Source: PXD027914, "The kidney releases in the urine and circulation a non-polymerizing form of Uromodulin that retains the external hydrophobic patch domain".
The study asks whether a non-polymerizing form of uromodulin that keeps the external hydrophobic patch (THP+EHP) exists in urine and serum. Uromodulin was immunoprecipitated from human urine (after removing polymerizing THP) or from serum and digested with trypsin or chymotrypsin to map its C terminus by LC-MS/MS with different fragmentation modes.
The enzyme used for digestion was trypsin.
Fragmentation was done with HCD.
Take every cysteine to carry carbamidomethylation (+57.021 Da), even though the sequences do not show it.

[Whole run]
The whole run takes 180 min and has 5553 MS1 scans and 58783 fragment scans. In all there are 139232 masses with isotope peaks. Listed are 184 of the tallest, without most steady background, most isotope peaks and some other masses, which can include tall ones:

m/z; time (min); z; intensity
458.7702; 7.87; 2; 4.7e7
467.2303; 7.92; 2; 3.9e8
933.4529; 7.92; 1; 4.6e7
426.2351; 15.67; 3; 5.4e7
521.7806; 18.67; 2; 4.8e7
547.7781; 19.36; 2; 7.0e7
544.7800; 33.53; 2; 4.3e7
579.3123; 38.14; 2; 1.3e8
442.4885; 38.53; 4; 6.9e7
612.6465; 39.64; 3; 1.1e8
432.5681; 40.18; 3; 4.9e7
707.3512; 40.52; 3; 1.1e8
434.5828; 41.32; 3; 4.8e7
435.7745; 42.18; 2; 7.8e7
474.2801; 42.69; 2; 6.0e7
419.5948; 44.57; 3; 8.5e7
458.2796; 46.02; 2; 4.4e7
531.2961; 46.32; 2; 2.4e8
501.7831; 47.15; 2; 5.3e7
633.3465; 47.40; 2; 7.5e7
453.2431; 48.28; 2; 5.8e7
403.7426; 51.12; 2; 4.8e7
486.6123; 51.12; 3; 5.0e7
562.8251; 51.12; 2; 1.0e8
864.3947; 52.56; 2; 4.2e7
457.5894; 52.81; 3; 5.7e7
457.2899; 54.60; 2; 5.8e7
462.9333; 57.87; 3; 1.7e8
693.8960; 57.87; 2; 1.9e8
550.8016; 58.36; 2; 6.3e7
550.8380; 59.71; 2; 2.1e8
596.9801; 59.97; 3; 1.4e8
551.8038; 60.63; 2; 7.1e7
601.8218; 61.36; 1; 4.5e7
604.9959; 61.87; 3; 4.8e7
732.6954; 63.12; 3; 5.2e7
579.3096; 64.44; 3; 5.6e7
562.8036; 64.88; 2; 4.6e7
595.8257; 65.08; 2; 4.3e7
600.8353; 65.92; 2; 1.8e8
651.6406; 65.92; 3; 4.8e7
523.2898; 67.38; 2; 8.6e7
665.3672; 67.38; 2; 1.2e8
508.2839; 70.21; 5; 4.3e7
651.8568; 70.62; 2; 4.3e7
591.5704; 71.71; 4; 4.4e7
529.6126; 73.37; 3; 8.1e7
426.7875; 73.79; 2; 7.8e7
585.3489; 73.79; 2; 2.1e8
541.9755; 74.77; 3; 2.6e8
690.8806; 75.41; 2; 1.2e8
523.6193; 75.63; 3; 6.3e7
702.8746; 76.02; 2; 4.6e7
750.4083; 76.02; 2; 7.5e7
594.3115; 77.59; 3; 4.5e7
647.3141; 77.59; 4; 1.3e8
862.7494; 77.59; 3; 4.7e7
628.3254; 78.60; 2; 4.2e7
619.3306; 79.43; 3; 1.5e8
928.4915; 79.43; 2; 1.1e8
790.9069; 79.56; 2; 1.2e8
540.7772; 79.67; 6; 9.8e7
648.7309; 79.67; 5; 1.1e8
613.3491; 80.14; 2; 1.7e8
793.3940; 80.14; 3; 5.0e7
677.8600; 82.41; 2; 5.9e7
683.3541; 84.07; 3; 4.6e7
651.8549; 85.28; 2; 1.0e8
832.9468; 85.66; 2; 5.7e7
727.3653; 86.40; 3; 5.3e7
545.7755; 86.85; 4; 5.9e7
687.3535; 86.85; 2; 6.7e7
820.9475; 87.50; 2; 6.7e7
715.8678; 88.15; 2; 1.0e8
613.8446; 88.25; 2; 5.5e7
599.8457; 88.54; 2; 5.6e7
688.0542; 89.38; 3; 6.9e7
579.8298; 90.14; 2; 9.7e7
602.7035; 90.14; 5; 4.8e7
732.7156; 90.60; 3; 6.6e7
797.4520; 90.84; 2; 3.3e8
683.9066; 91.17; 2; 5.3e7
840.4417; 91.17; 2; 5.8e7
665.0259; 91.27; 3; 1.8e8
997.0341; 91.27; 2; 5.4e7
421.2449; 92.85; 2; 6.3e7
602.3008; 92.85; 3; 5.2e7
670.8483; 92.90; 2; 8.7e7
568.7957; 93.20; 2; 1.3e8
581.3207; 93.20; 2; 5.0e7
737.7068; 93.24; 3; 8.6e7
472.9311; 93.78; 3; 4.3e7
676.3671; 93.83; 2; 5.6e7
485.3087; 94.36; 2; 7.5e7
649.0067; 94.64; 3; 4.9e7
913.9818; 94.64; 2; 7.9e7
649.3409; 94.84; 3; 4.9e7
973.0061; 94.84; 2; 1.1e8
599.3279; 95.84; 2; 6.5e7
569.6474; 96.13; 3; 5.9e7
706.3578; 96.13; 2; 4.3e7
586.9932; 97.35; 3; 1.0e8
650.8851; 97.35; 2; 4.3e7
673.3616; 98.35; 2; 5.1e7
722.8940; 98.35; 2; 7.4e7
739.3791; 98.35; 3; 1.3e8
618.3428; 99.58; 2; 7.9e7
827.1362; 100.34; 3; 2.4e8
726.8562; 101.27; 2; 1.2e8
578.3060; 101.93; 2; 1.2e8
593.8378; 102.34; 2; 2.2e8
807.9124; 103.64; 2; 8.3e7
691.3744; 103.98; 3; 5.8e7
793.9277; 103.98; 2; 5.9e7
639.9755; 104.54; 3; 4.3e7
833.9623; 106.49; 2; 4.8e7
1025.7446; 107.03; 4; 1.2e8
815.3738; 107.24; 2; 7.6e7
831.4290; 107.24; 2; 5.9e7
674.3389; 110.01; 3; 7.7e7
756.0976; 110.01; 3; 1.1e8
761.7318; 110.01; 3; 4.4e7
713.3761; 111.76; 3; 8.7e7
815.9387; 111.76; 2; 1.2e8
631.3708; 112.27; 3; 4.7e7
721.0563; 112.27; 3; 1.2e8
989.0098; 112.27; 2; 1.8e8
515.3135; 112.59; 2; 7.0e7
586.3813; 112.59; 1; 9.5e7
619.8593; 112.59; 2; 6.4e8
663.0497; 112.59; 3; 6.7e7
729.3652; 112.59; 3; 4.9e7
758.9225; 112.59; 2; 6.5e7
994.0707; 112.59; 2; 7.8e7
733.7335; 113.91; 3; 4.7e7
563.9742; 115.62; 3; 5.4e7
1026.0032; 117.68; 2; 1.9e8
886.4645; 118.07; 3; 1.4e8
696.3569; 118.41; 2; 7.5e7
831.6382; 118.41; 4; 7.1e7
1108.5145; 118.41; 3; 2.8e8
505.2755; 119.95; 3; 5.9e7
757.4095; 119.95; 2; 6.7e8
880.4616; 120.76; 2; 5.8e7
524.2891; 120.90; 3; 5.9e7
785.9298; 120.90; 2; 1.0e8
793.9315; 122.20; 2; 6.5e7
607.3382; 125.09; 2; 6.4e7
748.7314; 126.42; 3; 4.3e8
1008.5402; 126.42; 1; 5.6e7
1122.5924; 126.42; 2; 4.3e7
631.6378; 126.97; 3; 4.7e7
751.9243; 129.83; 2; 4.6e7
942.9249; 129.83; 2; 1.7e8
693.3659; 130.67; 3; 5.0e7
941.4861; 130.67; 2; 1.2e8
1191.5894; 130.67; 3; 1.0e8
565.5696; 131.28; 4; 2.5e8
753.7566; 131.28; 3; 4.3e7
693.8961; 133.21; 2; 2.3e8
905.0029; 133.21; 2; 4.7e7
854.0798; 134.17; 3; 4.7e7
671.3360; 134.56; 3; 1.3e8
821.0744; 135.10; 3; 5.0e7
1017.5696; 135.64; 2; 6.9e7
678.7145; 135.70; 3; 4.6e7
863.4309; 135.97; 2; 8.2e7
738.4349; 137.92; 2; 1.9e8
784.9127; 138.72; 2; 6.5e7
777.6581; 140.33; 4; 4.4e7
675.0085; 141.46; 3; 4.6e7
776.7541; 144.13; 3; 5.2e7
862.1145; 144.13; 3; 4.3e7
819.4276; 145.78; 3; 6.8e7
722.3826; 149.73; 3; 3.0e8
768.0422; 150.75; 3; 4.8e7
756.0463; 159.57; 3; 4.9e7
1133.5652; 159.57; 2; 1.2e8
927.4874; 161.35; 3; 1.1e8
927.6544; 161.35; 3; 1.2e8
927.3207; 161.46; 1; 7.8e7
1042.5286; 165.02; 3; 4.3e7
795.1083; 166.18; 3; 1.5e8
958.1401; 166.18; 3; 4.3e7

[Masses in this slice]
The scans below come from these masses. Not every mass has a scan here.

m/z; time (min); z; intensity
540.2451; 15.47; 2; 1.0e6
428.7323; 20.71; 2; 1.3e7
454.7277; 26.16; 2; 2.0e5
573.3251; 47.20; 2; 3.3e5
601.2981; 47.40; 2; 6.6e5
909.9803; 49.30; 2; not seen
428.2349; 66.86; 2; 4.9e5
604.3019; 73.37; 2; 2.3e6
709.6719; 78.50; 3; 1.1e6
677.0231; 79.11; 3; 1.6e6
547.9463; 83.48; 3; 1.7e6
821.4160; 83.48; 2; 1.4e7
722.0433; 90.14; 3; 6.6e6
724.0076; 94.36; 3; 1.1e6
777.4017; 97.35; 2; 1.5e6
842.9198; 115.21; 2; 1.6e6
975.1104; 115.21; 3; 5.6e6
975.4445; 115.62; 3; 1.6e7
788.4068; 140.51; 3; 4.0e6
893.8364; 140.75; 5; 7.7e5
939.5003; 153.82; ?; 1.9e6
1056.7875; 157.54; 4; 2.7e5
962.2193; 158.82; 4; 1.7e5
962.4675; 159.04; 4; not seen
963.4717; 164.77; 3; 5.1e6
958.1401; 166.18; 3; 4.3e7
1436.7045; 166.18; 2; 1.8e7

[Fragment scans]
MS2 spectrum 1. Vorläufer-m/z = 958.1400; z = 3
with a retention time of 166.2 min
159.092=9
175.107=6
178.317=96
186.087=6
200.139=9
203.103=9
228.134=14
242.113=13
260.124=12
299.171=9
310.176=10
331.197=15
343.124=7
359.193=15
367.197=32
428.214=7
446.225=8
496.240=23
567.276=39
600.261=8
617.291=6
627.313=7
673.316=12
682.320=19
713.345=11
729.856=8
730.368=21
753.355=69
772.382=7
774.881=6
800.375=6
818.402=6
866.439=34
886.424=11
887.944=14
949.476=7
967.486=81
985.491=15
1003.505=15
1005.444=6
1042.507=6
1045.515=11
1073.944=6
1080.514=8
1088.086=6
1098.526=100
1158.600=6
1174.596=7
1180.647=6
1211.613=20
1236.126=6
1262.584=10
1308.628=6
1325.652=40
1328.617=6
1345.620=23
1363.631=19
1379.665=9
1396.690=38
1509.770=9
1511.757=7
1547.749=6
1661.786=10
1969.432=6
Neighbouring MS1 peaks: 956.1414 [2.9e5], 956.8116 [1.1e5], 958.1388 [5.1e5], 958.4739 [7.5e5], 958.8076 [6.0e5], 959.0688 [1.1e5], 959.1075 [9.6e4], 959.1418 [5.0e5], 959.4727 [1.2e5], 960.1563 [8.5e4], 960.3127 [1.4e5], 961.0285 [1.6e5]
Peak labels:
159.092 → W immonium
175.107 → a2
186.087 → internal-AN
200.139 → internal-NL-CO
203.103 → b2
228.134 → internal-NL
242.113 → b3-H2O
260.124 → b3
299.171 → internal-LAN
310.176 → y2
331.197 → a4
359.193 → b4
367.197 → y3
428.214 → b5-H2O
446.225 → b5
496.240 → y4
567.276 → y5
600.261 → b7-NH3
617.291 → b7
713.345 → b8-NH3
730.368 → b8
753.355 → y6
800.375 → b9-NH3
866.439 → y7
886.424 → b10-H2O
949.476 → y8-H2O
967.486 → y8
985.491 → b11-H2O
1003.505 → b11
1042.507 → b12-H2O
1080.514 → y9-H2O
1098.526 → y9
1211.613 → y10
1262.584 → b14
1308.628 → y11-NH3
1325.652 → y11
1345.620 → b15-H2O
1363.631 → b15
1379.665 → y12-NH3
1396.690 → y12
1509.770 → y13
1547.749 → b17
1661.786 → b18
Assignment: TTGVSGNLSSVGSDTLANLMTLWAEGYK
Probability correct: 99%
Other contenders: none found

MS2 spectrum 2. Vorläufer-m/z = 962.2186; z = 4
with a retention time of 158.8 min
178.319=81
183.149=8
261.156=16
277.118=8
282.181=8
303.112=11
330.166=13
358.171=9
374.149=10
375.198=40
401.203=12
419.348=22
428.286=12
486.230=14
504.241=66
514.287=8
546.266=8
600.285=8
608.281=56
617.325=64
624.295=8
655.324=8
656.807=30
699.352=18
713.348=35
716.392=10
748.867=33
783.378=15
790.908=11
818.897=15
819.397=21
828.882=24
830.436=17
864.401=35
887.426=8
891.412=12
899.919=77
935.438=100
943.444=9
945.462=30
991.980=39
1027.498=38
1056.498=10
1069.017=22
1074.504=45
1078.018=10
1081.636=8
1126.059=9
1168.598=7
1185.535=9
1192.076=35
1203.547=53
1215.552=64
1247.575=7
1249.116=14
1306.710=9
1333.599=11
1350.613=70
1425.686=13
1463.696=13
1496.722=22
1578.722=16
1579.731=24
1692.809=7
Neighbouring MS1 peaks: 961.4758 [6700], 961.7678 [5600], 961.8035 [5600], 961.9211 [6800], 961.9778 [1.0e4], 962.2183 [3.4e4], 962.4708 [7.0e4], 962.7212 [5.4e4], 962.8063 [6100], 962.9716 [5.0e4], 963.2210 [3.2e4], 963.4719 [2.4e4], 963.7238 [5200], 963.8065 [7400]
Peak labels:
261.156 → y2
277.118 → internal-FE
282.181 → internal-PLA
303.112 → internal-ACA
330.166 → internal-TLD
358.171 → y3-NH3
374.149 → internal-ACAA
375.198 → y3
401.203 → internal-ATLD
486.230 → y4-H2O
504.241 → y4
600.285 → b17+++
608.281 → b11++
617.325 → y5
656.807 → b12++
713.348 → b13++
716.392 → y6
748.867 → b14++
828.882 → b15++
830.436 → y7
864.401 → b16++
891.412 → b17-NH3++
899.919 → b17++
935.438 → b18++
943.444 → b8
945.462 → y8
991.980 → b19++
1027.498 → b20++
1056.498 → y9-H2O
1069.017 → b21-H2O++
1074.504 → y9
1078.018 → b21++
1126.059 → b22-NH3++
1185.535 → y10-H2O
1192.076 → b23++
1203.547 → y10
1215.552 → b11
1333.599 → y11-NH3
1350.613 → y11
1425.686 → b13
1463.696 → y12
1496.722 → b14
1578.722 → y13
1579.731 → y13 isotope
Assignment: AFLHSHSYTGNPLACAAALATLDIFEEDNVIENNK
Probability correct: 99%
Other contenders: none found

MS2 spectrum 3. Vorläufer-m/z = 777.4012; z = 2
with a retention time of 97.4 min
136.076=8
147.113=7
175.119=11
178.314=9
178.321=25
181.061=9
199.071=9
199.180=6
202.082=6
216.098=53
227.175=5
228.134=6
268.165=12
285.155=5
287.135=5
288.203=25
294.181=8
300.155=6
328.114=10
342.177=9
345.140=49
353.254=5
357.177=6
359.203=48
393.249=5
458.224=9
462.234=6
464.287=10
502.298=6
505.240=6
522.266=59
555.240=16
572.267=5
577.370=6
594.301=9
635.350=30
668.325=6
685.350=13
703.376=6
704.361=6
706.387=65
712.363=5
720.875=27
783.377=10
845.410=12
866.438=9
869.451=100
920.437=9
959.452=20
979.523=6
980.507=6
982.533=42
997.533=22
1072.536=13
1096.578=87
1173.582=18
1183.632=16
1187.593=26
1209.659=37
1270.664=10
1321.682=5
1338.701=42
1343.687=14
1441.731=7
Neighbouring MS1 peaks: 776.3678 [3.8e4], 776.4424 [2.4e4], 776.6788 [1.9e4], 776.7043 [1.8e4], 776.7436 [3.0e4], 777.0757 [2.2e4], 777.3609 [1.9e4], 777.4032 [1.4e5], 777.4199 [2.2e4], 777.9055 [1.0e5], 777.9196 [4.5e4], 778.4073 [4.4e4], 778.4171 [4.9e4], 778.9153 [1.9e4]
Peak labels:
136.076 → Y immonium
175.119 → y1
199.071 → b2-NH3
216.098 → b2
228.134 → internal-LN
328.114 → b3-NH3
342.177 → y3-NH3
345.140 → b3
357.177 → internal-ELN
359.203 → y3
458.224 → b4
462.234 → internal-NLYA
505.240 → y4-NH3
522.266 → y4
555.240 → b5-NH3
572.267 → b5
635.350 → y5
668.325 → b6-NH3
685.350 → b6
706.387 → y6
869.451 → y7
982.533 → y8
1096.578 → y9
1209.659 → y10
1321.682 → y11-NH3
1338.701 → y11
Assignment: SQELNLYAIYPSR
Probability correct: 99%
Other contenders: none found

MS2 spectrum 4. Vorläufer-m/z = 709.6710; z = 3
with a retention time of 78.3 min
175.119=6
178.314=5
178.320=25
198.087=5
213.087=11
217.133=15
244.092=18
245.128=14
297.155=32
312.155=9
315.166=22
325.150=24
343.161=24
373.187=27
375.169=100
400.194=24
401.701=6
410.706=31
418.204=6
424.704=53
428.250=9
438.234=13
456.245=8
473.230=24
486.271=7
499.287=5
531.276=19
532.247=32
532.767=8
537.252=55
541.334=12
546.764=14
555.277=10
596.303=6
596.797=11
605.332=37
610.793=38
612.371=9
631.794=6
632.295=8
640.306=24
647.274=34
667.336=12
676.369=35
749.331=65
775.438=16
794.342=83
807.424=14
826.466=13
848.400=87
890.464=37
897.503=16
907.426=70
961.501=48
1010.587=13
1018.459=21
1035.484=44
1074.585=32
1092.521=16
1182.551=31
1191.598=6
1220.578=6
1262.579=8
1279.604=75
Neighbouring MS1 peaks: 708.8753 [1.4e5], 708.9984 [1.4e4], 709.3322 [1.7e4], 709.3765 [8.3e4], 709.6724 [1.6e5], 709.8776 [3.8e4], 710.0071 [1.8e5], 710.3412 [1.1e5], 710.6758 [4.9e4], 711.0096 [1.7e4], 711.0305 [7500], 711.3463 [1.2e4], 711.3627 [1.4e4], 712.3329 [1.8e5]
Peak labels:
175.119 → y1
213.087 → internal-PD
217.133 → internal-PF-CO
245.128 → internal-PF
312.155 → internal-PDV
373.187 → internal-PFQ
375.169 → b6++
400.194 → b3
418.204 → y4
424.704 → b7++
473.230 → b8++
486.271 → internal-PFQL
532.247 → y5
537.252 → b4
546.764 → b9++
610.793 → b10++
631.794 → y11-NH3++
632.295 → y11-NH3++ isotope
640.306 → y11++
647.274 → y6
667.336 → b11++
749.331 → b6
794.342 → y7
848.400 → b7
907.426 → y8
1018.459 → y9-NH3
1035.484 → y9
1092.521 → b9
1182.551 → y10
1220.578 → b10
1262.579 → y11-NH3
1279.604 → y11
Assignment: RQDHPDVPFQLFDNGGER
Probability correct: 99%
Other contenders: none found
Looks chimeric with: EGGVLADVAPTM[+15.9949]LK, charge 2, m/z 708.87; its peaks: b3 244.092, b4 343.161, b5 456.245, y5 605.332, y6 676.369, y7 775.438, y8 890.464, y9 961.501, y10 1074.585

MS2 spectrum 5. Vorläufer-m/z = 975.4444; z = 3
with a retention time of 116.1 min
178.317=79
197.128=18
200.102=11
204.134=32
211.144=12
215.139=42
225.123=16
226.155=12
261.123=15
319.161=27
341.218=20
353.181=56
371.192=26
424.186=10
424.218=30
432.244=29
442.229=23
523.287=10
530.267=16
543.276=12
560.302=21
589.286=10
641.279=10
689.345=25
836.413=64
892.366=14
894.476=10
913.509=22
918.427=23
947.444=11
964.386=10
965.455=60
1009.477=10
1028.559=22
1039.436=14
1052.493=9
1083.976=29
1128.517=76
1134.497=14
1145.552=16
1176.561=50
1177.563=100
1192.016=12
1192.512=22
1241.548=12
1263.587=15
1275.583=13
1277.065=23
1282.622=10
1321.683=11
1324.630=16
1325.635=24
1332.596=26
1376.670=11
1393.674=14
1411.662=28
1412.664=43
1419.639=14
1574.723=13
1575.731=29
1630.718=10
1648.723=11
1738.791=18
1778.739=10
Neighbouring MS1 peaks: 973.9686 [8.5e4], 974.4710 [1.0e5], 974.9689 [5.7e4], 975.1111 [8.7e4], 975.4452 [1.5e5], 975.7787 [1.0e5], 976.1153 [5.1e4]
Peak labels:
200.102 → internal-QA
204.134 → y2
215.139 → a2
225.123 → b2-H2O
226.155 → internal-PK
319.161 → y3
353.181 → b3-H2O
371.192 → b3
424.218 → b4-H2O
432.244 → y4
442.229 → b4
523.287 → b5-H2O
543.276 → y5-NH3
560.302 → y5
689.345 → y6
836.413 → y7
947.444 → y8-H2O
965.455 → y8
1083.976 → y18++
1128.517 → y9
1134.497 → y19++
1192.016 → y20++
1192.512 → y20++ isotope
1241.548 → y21++
1275.583 → y10
1277.065 → y22++
1332.596 → y11
1419.639 → y12
1630.718 → b15-H2O
1648.723 → b15
1778.739 → y15
Assignment: EIQAVDTPKYDEDSGFYEFEQLDGK selected as M+1
Probability correct: 99%
Other contenders: none found

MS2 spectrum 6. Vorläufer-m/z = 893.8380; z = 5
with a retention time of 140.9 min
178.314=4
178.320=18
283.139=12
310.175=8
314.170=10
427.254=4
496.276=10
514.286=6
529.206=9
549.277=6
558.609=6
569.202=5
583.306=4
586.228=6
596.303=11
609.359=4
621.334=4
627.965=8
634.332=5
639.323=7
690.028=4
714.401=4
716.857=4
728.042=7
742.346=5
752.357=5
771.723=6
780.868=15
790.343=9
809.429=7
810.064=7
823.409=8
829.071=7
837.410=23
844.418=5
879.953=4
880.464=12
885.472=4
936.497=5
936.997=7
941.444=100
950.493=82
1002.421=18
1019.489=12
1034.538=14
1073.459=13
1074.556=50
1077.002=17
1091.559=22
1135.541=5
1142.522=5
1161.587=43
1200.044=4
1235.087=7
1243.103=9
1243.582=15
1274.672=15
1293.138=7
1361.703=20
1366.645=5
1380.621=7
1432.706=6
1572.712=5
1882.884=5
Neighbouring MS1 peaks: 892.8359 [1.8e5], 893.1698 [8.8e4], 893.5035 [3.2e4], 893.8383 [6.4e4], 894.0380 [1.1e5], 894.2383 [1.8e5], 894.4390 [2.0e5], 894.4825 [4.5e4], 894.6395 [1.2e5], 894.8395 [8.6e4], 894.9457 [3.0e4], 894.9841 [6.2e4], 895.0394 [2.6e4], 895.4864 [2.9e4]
Peak labels:
283.139 → internal-PAN
310.175 → y2
529.206 → internal-PANMD
558.609 → b14+++
586.228 → internal-PANMDG
596.303 → b15+++
627.965 → y17+++
639.323 → internal-PGLSFH
690.028 → b18+++
728.042 → b19+++
742.346 → b6
752.357 → b12++
771.723 → b20+++
780.868 → b13++
790.343 → y6
810.064 → b21+++
829.071 → b22+++
837.410 → b14++
941.444 → y17++
950.493 → b16++
1002.421 → y8
1019.489 → y19++
1034.538 → b18++
1073.459 → y9
1077.002 → y20++
1091.559 → b19++
1142.522 → y21++
1243.103 → b22++
1366.645 → b11
1380.621 → y12
Assignment: NRLDQDTSIHWHGIILPANMDGVPGLSFHGIAPDGMYEYK
Probability correct: 75%
Other contenders: NRLDQDTSIHWHGILLPANMDGVPGLSFHGIAPDGMYEYK (25%)
Looks chimeric with: LAELSLSPDQLGFLER, charge 2, m/z 894.48; its peaks: b3 314.170, b4 427.254, b5 514.286, y5 621.334, b7 714.401, y9 1074.556, y10 1161.587, y11 1274.672, y12 1361.703

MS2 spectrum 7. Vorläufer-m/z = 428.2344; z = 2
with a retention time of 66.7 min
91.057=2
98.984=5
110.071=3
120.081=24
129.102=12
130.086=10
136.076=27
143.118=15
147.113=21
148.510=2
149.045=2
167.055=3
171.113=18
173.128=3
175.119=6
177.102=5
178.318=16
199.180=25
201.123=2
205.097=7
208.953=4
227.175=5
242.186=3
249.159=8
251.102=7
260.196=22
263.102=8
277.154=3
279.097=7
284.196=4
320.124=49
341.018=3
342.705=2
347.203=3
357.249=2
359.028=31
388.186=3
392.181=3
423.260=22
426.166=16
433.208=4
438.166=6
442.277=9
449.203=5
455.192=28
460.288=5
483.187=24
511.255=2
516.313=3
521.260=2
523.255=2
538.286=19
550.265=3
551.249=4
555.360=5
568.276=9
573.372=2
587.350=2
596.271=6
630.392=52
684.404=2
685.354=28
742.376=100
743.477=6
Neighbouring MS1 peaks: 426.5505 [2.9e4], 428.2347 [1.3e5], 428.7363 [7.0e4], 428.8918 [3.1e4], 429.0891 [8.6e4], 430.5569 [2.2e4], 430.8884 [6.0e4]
Peak labels:
120.081 → F immonium
129.102 → y1-H2O
130.086 → y1-NH3
136.076 → Y immonium
143.118 → a2
147.113 → y1
171.113 → b2
177.102 → internal-GF-CO
205.097 → internal-GF
242.186 → y2-H2O
249.159 → internal-YI-CO
251.102 → internal-DY-CO
260.196 → y2
263.102 → internal-FD
277.154 → internal-YI
279.097 → internal-DY
320.124 → internal-GFD
392.181 → internal-DYI
423.260 → y3
426.166 → internal-FDY
433.208 → b4
483.187 → internal-GFDY
521.260 → y4-NH3
538.286 → y4
568.276 → a5
596.271 → b5
685.354 → y5
742.376 → y6
Assignment: LGFDYIK
Probability correct: 99%
Other contenders: none found

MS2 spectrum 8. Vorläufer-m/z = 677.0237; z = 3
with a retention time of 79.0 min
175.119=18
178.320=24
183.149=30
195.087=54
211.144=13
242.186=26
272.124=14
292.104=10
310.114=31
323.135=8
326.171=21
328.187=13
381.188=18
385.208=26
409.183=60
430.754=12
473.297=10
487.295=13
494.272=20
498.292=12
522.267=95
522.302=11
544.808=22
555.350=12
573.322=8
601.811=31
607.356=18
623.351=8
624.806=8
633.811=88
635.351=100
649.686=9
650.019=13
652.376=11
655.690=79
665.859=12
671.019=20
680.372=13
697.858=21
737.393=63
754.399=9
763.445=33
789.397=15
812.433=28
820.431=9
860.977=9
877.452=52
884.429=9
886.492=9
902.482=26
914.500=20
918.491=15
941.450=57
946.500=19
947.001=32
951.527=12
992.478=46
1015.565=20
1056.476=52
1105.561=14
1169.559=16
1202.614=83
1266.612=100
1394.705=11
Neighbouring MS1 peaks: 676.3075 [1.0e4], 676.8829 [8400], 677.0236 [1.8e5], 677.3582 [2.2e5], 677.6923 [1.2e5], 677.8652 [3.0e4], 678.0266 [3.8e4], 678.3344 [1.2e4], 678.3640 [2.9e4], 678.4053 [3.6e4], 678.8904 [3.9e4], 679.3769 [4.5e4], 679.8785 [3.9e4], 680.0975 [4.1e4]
Peak labels:
175.119 → y1
183.149 → internal-PL-CO
195.087 → b2
211.144 → internal-PL
242.186 → internal-LK
272.124 → internal-GDV
292.104 → b3-H2O
310.114 → b3
326.171 → internal-PLD
328.187 → internal-DVI
381.188 → a4
385.208 → internal-GDVI
409.183 → b4
430.754 → b8++
487.295 → b9++
494.272 → a5
522.267 → b5
522.302 → y4
544.808 → b10++
573.322 → b11++
601.811 → y12-CH4SO++
607.356 → a6
623.351 → y5
624.806 → y12-H2O++
633.811 → y12++
635.351 → b6
655.690 → parent-CH4SO+++
665.859 → y13-CH4SO++
671.019 → parent-H2O+++
680.372 → y6
697.858 → y13++
737.393 → y7
754.399 → y14++
763.445 → b7
820.431 → y8-CH4SO
877.452 → y9-CH4SO
884.429 → y8
914.500 → y18-CH4SO++
941.450 → y9
946.500 → y18++
947.001 → y18++ isotope
992.478 → y10-CH4SO
1056.476 → y10
1105.561 → y11-CH4SO
1169.559 → y11
1202.614 → y12-CH4SO
1266.612 → y12
1394.705 → y13
Assignment: HGDVILKPLDGM[+15.9949]GGTSIFR
Probability correct: 99%
Other contenders: none found

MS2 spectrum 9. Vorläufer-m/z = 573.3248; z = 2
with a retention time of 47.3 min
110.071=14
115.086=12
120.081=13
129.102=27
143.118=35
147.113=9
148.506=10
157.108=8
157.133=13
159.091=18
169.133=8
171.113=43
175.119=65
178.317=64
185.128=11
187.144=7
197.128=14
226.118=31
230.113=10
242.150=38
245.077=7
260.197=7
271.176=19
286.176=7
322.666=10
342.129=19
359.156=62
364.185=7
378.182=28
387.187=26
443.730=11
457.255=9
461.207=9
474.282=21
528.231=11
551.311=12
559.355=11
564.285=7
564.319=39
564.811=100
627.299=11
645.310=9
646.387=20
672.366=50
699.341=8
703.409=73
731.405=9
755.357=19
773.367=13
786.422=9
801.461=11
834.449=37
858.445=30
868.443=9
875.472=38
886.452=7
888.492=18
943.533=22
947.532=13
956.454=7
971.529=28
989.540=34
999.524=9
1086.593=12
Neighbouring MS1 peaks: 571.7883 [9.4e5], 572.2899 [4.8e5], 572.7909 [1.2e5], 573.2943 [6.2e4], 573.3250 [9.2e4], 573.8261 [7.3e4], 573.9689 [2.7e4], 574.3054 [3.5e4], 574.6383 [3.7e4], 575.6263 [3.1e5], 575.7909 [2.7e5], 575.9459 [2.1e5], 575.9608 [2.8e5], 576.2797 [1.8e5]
Peak labels:
157.108 → y1-H2O
159.091 → W immonium
175.119 → y1
271.176 → y2-NH3
286.176 → internal-SVV
457.255 → y3-NH3
474.282 → y3
564.319 → parent-H2O++
564.811 → parent-NH3++
672.366 → b6
801.461 → y6
858.445 → b7
888.492 → y7
943.533 → a8
971.529 → b8
989.540 → y8
Assignment: RTSVVEWIR
Probability correct: 99%
Other contenders: none found

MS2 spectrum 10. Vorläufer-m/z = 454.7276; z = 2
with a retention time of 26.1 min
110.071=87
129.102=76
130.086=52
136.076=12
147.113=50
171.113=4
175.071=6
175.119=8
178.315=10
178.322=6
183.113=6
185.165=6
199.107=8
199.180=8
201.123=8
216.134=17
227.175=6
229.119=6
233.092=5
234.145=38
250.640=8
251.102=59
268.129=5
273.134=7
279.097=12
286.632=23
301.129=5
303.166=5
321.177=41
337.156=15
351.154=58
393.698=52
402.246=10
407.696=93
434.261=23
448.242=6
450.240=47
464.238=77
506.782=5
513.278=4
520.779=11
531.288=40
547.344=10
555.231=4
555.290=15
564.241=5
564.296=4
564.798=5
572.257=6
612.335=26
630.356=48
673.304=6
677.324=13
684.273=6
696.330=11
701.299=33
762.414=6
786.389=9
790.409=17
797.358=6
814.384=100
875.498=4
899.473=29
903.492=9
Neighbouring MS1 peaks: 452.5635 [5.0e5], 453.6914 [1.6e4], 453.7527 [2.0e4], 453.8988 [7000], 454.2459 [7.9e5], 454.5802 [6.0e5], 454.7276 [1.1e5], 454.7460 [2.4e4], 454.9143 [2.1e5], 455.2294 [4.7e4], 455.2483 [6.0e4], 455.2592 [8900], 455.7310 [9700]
Peak labels:
136.076 → Y immonium
175.119 → y1
251.102 → a2
279.097 → b2
402.246 → y3
513.278 → y4-H2O
531.288 → y4
630.356 → y5
Assignment: DYVEQVR
Probability correct: 50%
Other contenders: none of these (50%)
Looks chimeric with: HYRDELIISSK, charge 3, m/z 454.25; its peaks: y1 147.113, y2 234.145, b2 301.129, y3 321.177, y4 434.261, y5 547.344, b4 572.257, b5 701.299, b6 814.384

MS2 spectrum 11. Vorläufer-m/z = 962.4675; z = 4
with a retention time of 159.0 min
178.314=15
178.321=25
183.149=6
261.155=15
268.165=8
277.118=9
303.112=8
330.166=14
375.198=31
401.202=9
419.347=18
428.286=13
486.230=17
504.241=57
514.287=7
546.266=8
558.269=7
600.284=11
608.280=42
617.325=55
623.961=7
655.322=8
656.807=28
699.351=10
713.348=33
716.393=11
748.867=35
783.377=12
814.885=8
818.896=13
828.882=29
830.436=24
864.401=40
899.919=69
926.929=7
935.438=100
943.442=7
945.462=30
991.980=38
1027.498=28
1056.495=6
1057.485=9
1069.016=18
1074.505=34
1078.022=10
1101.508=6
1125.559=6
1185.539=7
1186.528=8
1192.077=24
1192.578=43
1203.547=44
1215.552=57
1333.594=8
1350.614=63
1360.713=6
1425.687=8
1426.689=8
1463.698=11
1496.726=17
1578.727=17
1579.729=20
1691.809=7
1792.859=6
Peak labels:
261.155 → y2
277.118 → internal-FE
303.112 → internal-ACA
330.166 → internal-TLD
375.198 → y3
401.202 → internal-ATLD
486.230 → y4-H2O
504.241 → y4
600.284 → b17+++
608.280 → b11++
617.325 → y5
623.961 → b18+++
656.807 → b12++
713.348 → b13++
716.393 → y6
748.867 → b14++
828.882 → b15++
830.436 → y7
864.401 → b16++
899.919 → b17++
926.929 → b18-NH3++
935.438 → b18++
943.442 → b8
945.462 → y8
991.980 → b19++
1027.498 → b20++
1056.495 → y9-H2O
1057.485 → y9-NH3
1069.016 → b21-H2O++
1074.505 → y9
1078.022 → b21++
1101.508 → b10
1125.559 → b22-H2O++
1185.539 → y10-H2O
1186.528 → y10-NH3
1192.077 → b23++
1192.578 → b23++ isotope
1203.547 → y10
1215.552 → b11
1333.594 → y11-NH3
1350.614 → y11
1425.687 → b13
1426.689 → b13 isotope
1463.698 → y12
1496.726 → b14
1578.727 → y13
1579.729 → y13 isotope
1691.809 → y14
1792.859 → y15
Assignment: AFLHSHSYTGNPLACAAALATLDIFEEDNVIENNK selected as M+1
Probability correct: 99%
Other contenders: none found

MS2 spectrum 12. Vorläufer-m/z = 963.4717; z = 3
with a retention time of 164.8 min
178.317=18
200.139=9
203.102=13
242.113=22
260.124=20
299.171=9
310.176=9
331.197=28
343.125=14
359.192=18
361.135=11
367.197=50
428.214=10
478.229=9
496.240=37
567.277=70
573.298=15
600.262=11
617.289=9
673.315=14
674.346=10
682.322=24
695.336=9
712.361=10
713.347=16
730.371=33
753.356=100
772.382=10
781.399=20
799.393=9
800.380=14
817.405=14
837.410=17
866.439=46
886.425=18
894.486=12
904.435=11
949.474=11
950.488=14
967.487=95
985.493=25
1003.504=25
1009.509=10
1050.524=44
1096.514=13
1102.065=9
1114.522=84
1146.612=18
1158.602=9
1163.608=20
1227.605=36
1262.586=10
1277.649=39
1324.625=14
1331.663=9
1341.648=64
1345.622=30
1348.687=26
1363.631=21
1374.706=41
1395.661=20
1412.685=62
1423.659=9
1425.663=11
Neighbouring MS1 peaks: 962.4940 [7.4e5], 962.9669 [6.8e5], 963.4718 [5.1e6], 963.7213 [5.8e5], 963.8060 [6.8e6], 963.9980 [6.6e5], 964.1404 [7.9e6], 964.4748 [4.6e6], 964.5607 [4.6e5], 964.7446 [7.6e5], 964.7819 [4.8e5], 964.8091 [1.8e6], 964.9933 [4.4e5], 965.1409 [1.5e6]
Compared with scan 1, the neutral mass is about 16.00 Da heavier. Shared peaks include scan 1's b15, y2, y3, y4, y5, y6, y7 and y8. Moved by the same mass: that scan's y9 to 1114.522, y10 to 1227.605, y11 to 1341.648, y12 to 1412.685.
Peak labels:
203.102 → b2
242.113 → b3-H2O
260.124 → b3
299.171 → internal-LAN
310.176 → y2
331.197 → a4
359.192 → b4
361.135 → internal-GSDT
367.197 → y3
428.214 → b5-H2O
478.229 → y4-H2O
496.240 → y4
567.277 → y5
600.262 → b7-NH3
617.289 → b7
712.361 → b8-H2O
713.347 → b8-NH3
730.371 → b8
753.356 → y6
799.393 → b9-H2O
800.380 → b9-NH3
817.405 → b9
866.439 → y7
886.425 → b10-H2O
904.435 → b10
949.474 → y8-H2O
967.487 → y8
985.493 → b11-H2O
1003.504 → b11
1050.524 → y9-CH4SO
1096.514 → y9-H2O
1114.522 → y9
1163.608 → y10-CH4SO
1227.605 → y10
1262.586 → b14
1277.649 → y11-CH4SO
1324.625 → y11-NH3
1341.648 → y11
1345.622 → b15-H2O
1348.687 → y12-CH4SO
1363.631 → b15
1395.661 → y12-NH3
1412.685 → y12
Assignment: TTGVSGNLSSVGSDTLANLM[+15.9949]TLWAEGYK
Probability correct: 99%
Other contenders: none found

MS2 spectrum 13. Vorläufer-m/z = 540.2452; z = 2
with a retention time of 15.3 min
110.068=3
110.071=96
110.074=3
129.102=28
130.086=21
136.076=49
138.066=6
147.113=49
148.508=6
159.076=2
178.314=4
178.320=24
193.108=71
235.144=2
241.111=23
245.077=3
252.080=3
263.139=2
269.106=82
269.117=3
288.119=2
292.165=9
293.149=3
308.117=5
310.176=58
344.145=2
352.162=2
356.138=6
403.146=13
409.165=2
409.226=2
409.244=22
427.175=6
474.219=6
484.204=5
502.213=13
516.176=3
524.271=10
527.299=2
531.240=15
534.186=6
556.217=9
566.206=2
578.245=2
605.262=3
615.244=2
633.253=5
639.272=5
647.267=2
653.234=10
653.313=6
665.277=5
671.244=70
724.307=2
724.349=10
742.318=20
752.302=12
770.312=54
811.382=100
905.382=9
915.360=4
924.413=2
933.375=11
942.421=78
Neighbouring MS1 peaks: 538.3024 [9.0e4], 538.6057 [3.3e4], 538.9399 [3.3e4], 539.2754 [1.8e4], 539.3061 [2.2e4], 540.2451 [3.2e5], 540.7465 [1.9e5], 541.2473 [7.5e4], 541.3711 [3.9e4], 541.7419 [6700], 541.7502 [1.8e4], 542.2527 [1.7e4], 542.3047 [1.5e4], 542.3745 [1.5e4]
Peak labels:
110.071 → H immonium
129.102 → y1-H2O
130.086 → y1-NH3
136.076 → Y immonium
147.113 → y1
159.076 → internal-SA
235.144 → internal-VY-CO
241.111 → a2
245.077 → internal-ED
263.139 → internal-VY
269.106 → b2
288.119 → internal-SAE
292.165 → y2-H2O
293.149 → y2-NH3
310.176 → y2
344.145 → internal-EDV
356.138 → b3
403.146 → internal-SAED
409.165 → b4-H2O
409.244 → y3
427.175 → b4
524.271 → y4
531.240 → parent-H2O++
556.217 → b5
653.234 → b6-H2O
653.313 → y5
671.244 → b6
724.349 → y6
742.318 → a7
752.302 → b7-H2O
770.312 → b7
811.382 → y7
905.382 → a8
915.360 → b8-H2O
924.413 → y8-H2O
933.375 → b8
942.421 → y8
Assignment: HMSAEDVYK
Probability correct: 99%
Other contenders: none found

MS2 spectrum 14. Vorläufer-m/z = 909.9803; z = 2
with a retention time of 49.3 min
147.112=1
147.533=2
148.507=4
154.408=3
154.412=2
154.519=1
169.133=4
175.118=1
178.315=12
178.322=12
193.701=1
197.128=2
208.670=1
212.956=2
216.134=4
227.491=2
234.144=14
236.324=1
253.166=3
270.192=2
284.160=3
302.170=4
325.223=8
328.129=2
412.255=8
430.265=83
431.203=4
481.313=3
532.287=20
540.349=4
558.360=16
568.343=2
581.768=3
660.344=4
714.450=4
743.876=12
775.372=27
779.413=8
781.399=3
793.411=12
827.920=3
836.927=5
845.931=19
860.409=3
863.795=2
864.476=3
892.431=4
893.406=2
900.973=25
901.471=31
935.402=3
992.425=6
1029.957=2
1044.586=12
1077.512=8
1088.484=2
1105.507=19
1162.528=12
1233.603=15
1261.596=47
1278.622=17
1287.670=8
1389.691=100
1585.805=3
Peak labels:
147.112 → y1
169.133 → internal-PV-CO
197.128 → internal-PV
216.134 → y2-H2O
234.144 → y2
253.166 → b2-NH3
270.192 → b2
284.160 → internal-PVS
325.223 → internal-VKP
412.255 → y4-H2O
430.265 → y4
532.287 → b4
540.349 → y5-H2O
558.360 → y5
581.768 → b10++
660.344 → b5
714.450 → y7
743.876 → b13++
775.372 → b6
793.411 → b14++
827.920 → b15-H2O++
836.927 → b15++
900.973 → parent-H2O++
901.471 → parent-NH3++
935.402 → b7
992.425 → b8
1044.586 → y10
1077.512 → a9
1088.484 → b9-NH3
1105.507 → b9
1162.528 → b10
1233.603 → a11
1261.596 → b11
1287.670 → y12
1389.691 → b12
1585.805 → b14
Assignment: IRFDQDCGIGVKPVSK
Probability correct: 98%
Other contenders: none found

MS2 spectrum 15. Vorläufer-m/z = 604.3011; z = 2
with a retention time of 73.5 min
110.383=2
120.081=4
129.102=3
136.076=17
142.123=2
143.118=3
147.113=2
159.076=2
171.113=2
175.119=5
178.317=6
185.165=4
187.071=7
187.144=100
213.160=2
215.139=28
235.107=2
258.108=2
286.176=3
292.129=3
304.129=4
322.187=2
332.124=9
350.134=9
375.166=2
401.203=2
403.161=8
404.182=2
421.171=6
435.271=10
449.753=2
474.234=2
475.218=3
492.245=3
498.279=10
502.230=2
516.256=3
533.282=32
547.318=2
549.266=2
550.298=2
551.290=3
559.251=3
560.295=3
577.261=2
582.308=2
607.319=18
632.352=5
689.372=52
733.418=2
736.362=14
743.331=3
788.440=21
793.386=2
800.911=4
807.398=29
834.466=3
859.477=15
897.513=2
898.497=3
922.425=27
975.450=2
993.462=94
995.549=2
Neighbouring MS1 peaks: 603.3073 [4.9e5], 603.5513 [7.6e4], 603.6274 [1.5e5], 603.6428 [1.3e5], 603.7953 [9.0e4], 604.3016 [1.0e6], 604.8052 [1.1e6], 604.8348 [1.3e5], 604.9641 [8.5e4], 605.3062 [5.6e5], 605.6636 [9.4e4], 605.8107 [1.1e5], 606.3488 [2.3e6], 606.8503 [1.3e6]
Peak labels:
120.081 → F immonium
175.119 → y1
187.144 → a2
215.139 → b2
258.108 → internal-ADA
286.176 → b3
322.187 → y2
401.203 → b4
435.271 → y3
550.298 → y4
607.319 → y5
736.362 → y6
807.398 → y7
922.425 → y8
975.450 → y9-H2O
993.462 → y9
Assignment: TIADAEGDIFR
Probability correct: 99%
Other contenders: none found
Looks chimeric with: EGYAVGVPFGGR, charge 2, m/z 604.81; its peaks: b2 187.071, b3 350.134, b4 421.171, y5 533.282, b6 577.261, y6 632.352, y7 689.372, y8 788.440, y9 859.477

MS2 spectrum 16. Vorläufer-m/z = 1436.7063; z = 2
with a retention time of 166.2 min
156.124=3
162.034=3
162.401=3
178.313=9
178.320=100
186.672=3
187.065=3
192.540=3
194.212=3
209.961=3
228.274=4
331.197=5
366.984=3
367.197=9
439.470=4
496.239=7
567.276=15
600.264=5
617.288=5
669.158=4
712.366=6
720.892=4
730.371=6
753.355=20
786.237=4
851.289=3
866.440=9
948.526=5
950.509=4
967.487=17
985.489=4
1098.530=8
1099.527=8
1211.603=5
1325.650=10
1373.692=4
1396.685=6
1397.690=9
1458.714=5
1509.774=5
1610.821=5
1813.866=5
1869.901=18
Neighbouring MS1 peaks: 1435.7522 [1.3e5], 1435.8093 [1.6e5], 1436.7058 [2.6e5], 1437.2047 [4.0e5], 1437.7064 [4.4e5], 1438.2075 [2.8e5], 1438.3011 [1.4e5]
The same neutral mass as scan 1, at another charge and at about the same time. The peaks in common include scan 1's y6, y7, y8, y9, y10, y11, y12 and y13.
Peak labels:
367.197 → y3
496.239 → y4
567.276 → y5
600.264 → b7-NH3
617.288 → b7
712.366 → b8-H2O
730.371 → b8
753.355 → y6
866.440 → y7
967.487 → y8
985.489 → b11-H2O
1098.530 → y9
1099.527 → y9 isotope
1211.603 → y10
1325.650 → y11
1396.685 → y12
1397.690 → y12 isotope
1458.714 → b16-H2O
1509.774 → y13
1610.821 → y14
1869.901 → y17
Assignment: TTGVSGNLSSVGSDTLANLMTLWAEGYK
Probability correct: 99%
Other contenders: none found

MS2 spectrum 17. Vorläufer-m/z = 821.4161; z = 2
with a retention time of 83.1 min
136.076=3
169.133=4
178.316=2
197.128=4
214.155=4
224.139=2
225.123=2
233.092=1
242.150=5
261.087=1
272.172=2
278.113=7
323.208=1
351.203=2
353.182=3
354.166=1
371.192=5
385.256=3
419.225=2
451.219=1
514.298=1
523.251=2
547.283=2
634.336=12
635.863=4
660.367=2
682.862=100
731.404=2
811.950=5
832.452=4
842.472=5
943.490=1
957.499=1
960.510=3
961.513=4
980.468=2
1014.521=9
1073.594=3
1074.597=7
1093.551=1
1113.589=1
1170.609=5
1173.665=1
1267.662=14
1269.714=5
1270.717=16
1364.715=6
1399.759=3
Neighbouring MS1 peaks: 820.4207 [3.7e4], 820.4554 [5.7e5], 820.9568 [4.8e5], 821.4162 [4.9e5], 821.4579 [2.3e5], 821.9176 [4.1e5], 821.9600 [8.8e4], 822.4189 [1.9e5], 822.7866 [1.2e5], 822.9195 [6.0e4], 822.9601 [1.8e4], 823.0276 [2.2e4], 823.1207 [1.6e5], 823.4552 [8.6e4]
Peak labels:
136.076 → Y immonium
261.087 → b2-NH3
272.172 → y2
278.113 → b2
351.203 → internal-PPGV
385.256 → y3
514.298 → y4
523.251 → internal-PPGVGD
634.336 → y12++
682.862 → y13++
842.472 → y7
957.499 → y8
1014.521 → y9
1113.589 → y10
1170.609 → y11
1267.662 → y12
1364.715 → y13
Assignment: YNPPGVGDSQLELPR
Probability correct: 99%
Other contenders: none found
Looks chimeric with: QLEPVLQTAIQSANK, charge 2, m/z 820.45; its peaks: b2 242.150, b3 371.192, y4 419.225, y5 547.283, y6 660.367, y7 731.404, y8 832.452, y9 960.510, y10 1073.594, y12 1269.714

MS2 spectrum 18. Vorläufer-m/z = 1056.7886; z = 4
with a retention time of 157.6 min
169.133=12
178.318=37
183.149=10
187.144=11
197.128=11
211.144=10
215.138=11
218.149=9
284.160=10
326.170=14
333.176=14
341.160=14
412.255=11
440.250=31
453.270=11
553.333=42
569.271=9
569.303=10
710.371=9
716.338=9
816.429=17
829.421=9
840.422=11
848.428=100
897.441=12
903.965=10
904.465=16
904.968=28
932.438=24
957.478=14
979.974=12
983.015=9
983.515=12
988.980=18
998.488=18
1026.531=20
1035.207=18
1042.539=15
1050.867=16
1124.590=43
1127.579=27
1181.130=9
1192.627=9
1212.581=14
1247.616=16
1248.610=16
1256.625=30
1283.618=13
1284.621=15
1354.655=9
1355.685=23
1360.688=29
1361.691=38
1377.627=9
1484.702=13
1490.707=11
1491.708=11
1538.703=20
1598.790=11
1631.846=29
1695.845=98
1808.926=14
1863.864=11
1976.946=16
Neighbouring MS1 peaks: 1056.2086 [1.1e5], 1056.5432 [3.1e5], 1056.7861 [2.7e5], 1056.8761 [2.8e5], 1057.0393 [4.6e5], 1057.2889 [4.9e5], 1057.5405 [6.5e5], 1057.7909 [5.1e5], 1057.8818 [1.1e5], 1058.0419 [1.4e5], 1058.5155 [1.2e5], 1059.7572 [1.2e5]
Peak labels:
183.149 → internal-PI-CO
187.144 → a2
197.128 → b2-H2O
211.144 → internal-PI
215.138 → b2
284.160 → internal-PVS
326.170 → internal-PID
333.176 → y3
341.160 → internal-PGW
412.255 → internal-GLQL
440.250 → internal-PVSGV
553.333 → internal-PVSGVI
569.271 → internal-PGWVE
569.303 → y5
716.338 → y6
816.429 → y15-CH4SO++
829.421 → y7
848.428 → y15++
904.968 → y16++
932.438 → b18++
957.478 → y8
979.974 → b19-H2O++
983.015 → y18++
983.515 → y18++ isotope
988.980 → b19++
1026.531 → y19++
1124.590 → y21++
1127.579 → y10
1181.130 → y22++
1192.627 → y11-CH4SO
1256.625 → y11
1355.685 → y12
1377.627 → b13-NH3
1538.703 → b15
1598.790 → y14
1631.846 → y15-CH4SO
1695.845 → y15
1808.926 → y16
1863.864 → b18
1976.946 → b19
Assignment: LTNGTTFDSSVDRGSPIDLPVSGVIPGWVEGLQLM[+15.9949]HVGEK
Probability correct: 90%
Other contenders: none found

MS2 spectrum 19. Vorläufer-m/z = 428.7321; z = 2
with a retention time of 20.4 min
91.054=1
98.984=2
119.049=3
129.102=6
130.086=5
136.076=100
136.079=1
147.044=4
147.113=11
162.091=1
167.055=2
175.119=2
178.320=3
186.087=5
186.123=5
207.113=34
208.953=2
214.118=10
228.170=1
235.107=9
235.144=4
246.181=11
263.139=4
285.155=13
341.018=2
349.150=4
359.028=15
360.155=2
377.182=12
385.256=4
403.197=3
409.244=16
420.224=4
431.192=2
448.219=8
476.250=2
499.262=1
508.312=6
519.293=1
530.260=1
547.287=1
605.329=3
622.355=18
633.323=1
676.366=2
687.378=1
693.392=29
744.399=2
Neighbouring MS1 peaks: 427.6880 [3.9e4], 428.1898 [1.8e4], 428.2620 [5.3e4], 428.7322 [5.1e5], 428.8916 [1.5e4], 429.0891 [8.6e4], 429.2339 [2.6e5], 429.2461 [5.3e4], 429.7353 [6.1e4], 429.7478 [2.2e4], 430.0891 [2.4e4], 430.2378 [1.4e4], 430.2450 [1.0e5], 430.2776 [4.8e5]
Peak labels:
129.102 → y1-H2O
130.086 → y1-NH3
136.076 → Y immonium
147.113 → y1
207.113 → a2
214.118 → internal-AAA
235.107 → b2
377.182 → b4
519.293 → a6
547.287 → b6
605.329 → y6-NH3
622.355 → y6
676.366 → y7-NH3
693.392 → y7
Assignment: YAAALGYK
Probability correct: 75%
Other contenders: none of these (25%)

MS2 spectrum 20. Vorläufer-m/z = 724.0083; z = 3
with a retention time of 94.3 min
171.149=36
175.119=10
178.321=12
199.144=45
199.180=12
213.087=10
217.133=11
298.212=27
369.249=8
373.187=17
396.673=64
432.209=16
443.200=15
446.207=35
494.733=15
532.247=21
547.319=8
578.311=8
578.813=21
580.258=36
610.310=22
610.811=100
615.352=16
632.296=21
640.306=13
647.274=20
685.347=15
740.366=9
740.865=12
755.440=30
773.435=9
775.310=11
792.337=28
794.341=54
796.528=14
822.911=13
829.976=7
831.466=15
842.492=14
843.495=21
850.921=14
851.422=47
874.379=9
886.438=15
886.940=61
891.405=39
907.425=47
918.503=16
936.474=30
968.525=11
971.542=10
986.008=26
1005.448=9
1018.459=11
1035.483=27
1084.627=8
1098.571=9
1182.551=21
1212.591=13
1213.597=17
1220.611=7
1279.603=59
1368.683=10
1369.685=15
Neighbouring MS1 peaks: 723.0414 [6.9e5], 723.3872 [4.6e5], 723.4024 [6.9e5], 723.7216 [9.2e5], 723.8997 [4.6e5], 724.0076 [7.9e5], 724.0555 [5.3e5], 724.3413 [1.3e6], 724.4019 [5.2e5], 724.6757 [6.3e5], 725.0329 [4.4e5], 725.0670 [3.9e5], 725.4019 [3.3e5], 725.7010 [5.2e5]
Compared with scan 4, the neutral mass is about 43.01 Da heavier. Shared peaks include scan 4's y5, y6, y7, y8, y9, y10, y11 and y11++. Moved by the same mass, divided by the ion's charge: scan 4's b3 to 443.200, b4 to 580.258, b6 to 792.337, b6++ to 396.673, b7 to 891.405.
Peak labels:
175.119 → y1
373.187 → internal-PFQ
396.673 → b6++
443.200 → b3
446.207 → b7++
494.733 → b8++
532.247 → y5
580.258 → b4
632.296 → b10++
640.306 → y11++
647.274 → y6
775.310 → b6-NH3
792.337 → b6
794.341 → y7
874.379 → b7-NH3
891.405 → b7
907.425 → y8
1018.459 → y9-NH3
1035.483 → y9
1182.551 → y10
1279.603 → y11
Assignment: [+43.0058]-RQDHPDVPFQLFDNGGER
Probability correct: 85%
Other contenders: none of these (15%)

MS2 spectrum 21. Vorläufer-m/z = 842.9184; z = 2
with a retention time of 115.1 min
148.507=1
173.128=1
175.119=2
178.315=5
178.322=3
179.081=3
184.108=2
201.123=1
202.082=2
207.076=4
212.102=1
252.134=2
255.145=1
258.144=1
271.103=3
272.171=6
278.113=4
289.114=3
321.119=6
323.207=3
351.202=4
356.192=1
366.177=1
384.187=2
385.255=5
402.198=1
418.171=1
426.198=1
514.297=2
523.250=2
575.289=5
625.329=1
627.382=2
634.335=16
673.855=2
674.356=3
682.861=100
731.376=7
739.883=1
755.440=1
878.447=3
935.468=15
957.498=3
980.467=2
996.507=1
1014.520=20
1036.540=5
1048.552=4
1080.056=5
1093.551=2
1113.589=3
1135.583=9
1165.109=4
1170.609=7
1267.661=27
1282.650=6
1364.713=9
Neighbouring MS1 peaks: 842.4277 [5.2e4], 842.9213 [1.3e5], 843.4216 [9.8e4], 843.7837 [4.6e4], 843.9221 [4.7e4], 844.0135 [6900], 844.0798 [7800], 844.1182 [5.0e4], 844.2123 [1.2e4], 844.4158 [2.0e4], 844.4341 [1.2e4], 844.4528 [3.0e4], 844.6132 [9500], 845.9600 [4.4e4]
Against scan 17, this peptide measures about 43.00 Da heavier. The peaks in common include scan 17's y8, y9, y10, y11, y12, y12++, y13 and y13++. Moved by the same mass: scan 17's b2 to 321.119.
Peak labels:
175.119 → y1
179.081 → a1
184.108 → internal-NP-CO
207.076 → b1
212.102 → internal-NP
252.134 → internal-PPG
255.145 → y2-NH3
272.171 → y2
321.119 → b2
351.202 → internal-PPGV
366.177 → internal-NPPG
385.255 → y3
418.171 → b3
426.198 → internal-PGVGD
514.297 → y4
523.250 → internal-PPGVGD
625.329 → y12-H2O++
627.382 → y5
634.335 → y12++
673.855 → y13-H2O++
674.356 → y13-H2O++ isotope
682.861 → y13++
731.376 → y14-NH3++
739.883 → y14++
755.440 → y6
957.498 → y8
996.507 → y9-H2O
1014.520 → y9
1113.589 → y10
1170.609 → y11
1267.661 → y12
1364.713 → y13
Assignment: [+43.0058]-YNPPGVGDSQLELPR
Probability correct: 85%
Other contenders: none of these (15%)

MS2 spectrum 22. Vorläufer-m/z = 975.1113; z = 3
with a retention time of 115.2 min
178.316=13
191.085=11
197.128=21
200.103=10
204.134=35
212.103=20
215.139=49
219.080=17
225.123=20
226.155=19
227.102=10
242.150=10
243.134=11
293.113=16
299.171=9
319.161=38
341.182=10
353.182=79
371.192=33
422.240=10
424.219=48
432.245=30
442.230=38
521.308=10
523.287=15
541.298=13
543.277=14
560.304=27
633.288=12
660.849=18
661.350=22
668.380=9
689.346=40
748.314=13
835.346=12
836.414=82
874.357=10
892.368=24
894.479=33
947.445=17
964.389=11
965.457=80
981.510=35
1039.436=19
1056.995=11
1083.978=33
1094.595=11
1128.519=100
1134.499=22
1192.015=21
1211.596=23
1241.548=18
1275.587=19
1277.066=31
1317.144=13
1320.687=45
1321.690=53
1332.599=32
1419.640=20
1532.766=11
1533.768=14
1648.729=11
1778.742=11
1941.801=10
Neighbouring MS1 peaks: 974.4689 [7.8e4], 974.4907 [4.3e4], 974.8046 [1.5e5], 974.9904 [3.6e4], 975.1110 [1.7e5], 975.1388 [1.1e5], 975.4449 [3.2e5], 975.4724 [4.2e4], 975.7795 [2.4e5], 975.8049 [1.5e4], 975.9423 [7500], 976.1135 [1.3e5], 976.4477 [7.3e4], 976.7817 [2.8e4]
Peak labels:
200.103 → internal-QA
204.134 → y2
215.139 → a2
225.123 → b2-H2O
226.155 → internal-PK
242.150 → internal-IQ
243.134 → b2
293.113 → internal-YE
299.171 → internal-QAV
319.161 → y3
353.182 → b3-H2O
371.192 → b3
424.219 → b4-H2O
432.245 → y4
442.230 → b4
523.287 → b5-H2O
541.298 → b5
543.277 → y5-NH3
560.304 → y5
633.288 → internal-PKYDE
689.346 → y6
748.314 → internal-PKYDED
836.414 → y7
947.445 → y8-H2O
965.457 → y8
1083.978 → y18++
1128.519 → y9
1134.499 → y19++
1192.015 → y20++
1241.548 → y21++
1275.587 → y10
1277.066 → y22++
1332.599 → y11
1419.640 → y12
1648.729 → b15
1778.742 → y15
1941.801 → y16
Assignment: EIQAVDTPKYDEDSGFYEFEQLDGK
Probability correct: 99%
Other contenders: none found
Looks chimeric with: SMAPNPIVFACSNPDPEISPELAHATR, charge 3, m/z 974.48; its peaks: b2 219.080, y6 668.380, y8 894.479, y9 981.510, y10 1094.595, y12 1320.687, y14 1532.766

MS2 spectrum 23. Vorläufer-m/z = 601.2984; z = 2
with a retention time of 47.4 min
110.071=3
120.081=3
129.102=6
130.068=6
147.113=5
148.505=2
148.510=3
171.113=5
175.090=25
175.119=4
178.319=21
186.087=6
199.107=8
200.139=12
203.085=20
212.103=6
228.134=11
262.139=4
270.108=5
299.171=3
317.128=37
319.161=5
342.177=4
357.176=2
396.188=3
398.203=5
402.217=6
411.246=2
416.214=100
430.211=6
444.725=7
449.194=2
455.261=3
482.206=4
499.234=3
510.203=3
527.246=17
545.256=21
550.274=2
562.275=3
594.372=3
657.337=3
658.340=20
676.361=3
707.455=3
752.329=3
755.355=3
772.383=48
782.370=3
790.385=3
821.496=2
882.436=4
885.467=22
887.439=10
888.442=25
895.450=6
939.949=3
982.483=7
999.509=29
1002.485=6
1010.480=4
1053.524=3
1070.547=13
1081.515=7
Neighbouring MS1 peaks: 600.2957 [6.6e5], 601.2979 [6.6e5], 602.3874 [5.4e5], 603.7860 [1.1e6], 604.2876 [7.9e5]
Peak labels:
129.102 → y1-H2O
147.113 → y1
175.090 → a2
186.087 → internal-AN
200.139 → internal-NL-CO
203.085 → b2
228.134 → internal-NL
262.139 → y2
270.108 → internal-PGD
299.171 → internal-ANL
317.128 → b3
319.161 → y3
342.177 → internal-NLN
357.176 → internal-NIE
398.203 → y4-H2O
402.217 → a4
416.214 → y4
430.211 → b4
455.261 → internal-NLNI
527.246 → y5-H2O
545.256 → y5
657.337 → b6
658.340 → y6
755.355 → y7-NH3
772.383 → y7
885.467 → y8
982.483 → y9-NH3
999.509 → y9
1053.524 → y10-NH3
1070.547 → y10
Assignment: MANLNIEPGDK
Probability correct: 98%
Other contenders: none found
Looks chimeric with: TPNPDILCNR, charge 2, m/z 600.30; its peaks: y1 175.119, b2 199.107, y3 449.194, y4 562.275, y6 790.385, y7 887.439

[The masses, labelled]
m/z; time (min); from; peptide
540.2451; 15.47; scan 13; HMSAEDVYK
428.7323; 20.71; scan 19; YAAALGYK (uncertain)
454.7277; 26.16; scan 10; DYVEQVR (only a guess)
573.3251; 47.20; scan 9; RTSVVEWIR
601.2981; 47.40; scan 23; MANLNIEPGDK
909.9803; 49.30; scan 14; IRFDQDCGIGVKPVSK
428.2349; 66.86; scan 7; LGFDYIK
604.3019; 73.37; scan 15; TIADAEGDIFR
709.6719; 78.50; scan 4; RQDHPDVPFQLFDNGGER
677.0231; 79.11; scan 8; HGDVILKPLDGM[+15.9949]GGTSIFR
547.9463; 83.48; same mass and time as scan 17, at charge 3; YNPPGVGDSQLELPR
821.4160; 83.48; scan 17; YNPPGVGDSQLELPR
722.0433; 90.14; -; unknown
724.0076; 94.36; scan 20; [+43.0058]-RQDHPDVPFQLFDNGGER
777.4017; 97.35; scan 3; SQELNLYAIYPSR
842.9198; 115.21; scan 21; [+43.0058]-YNPPGVGDSQLELPR
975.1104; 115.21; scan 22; EIQAVDTPKYDEDSGFYEFEQLDGK
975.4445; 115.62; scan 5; EIQAVDTPKYDEDSGFYEFEQLDGK selected as M+1
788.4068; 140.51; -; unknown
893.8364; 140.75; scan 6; NRLDQDTSIHWHGIILPANMDGVPGLSFHGIAPDGMYEYK (I or L uncertain)
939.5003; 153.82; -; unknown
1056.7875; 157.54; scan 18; LTNGTTFDSSVDRGSPIDLPVSGVIPGWVEGLQLM[+15.9949]HVGEK
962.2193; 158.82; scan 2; AFLHSHSYTGNPLACAAALATLDIFEEDNVIENNK
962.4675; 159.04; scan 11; AFLHSHSYTGNPLACAAALATLDIFEEDNVIENNK selected as M+1
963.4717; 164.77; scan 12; TTGVSGNLSSVGSDTLANLM[+15.9949]TLWAEGYK
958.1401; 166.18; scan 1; TTGVSGNLSSVGSDTLANLMTLWAEGYK
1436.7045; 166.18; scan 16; TTGVSGNLSSVGSDTLANLMTLWAEGYK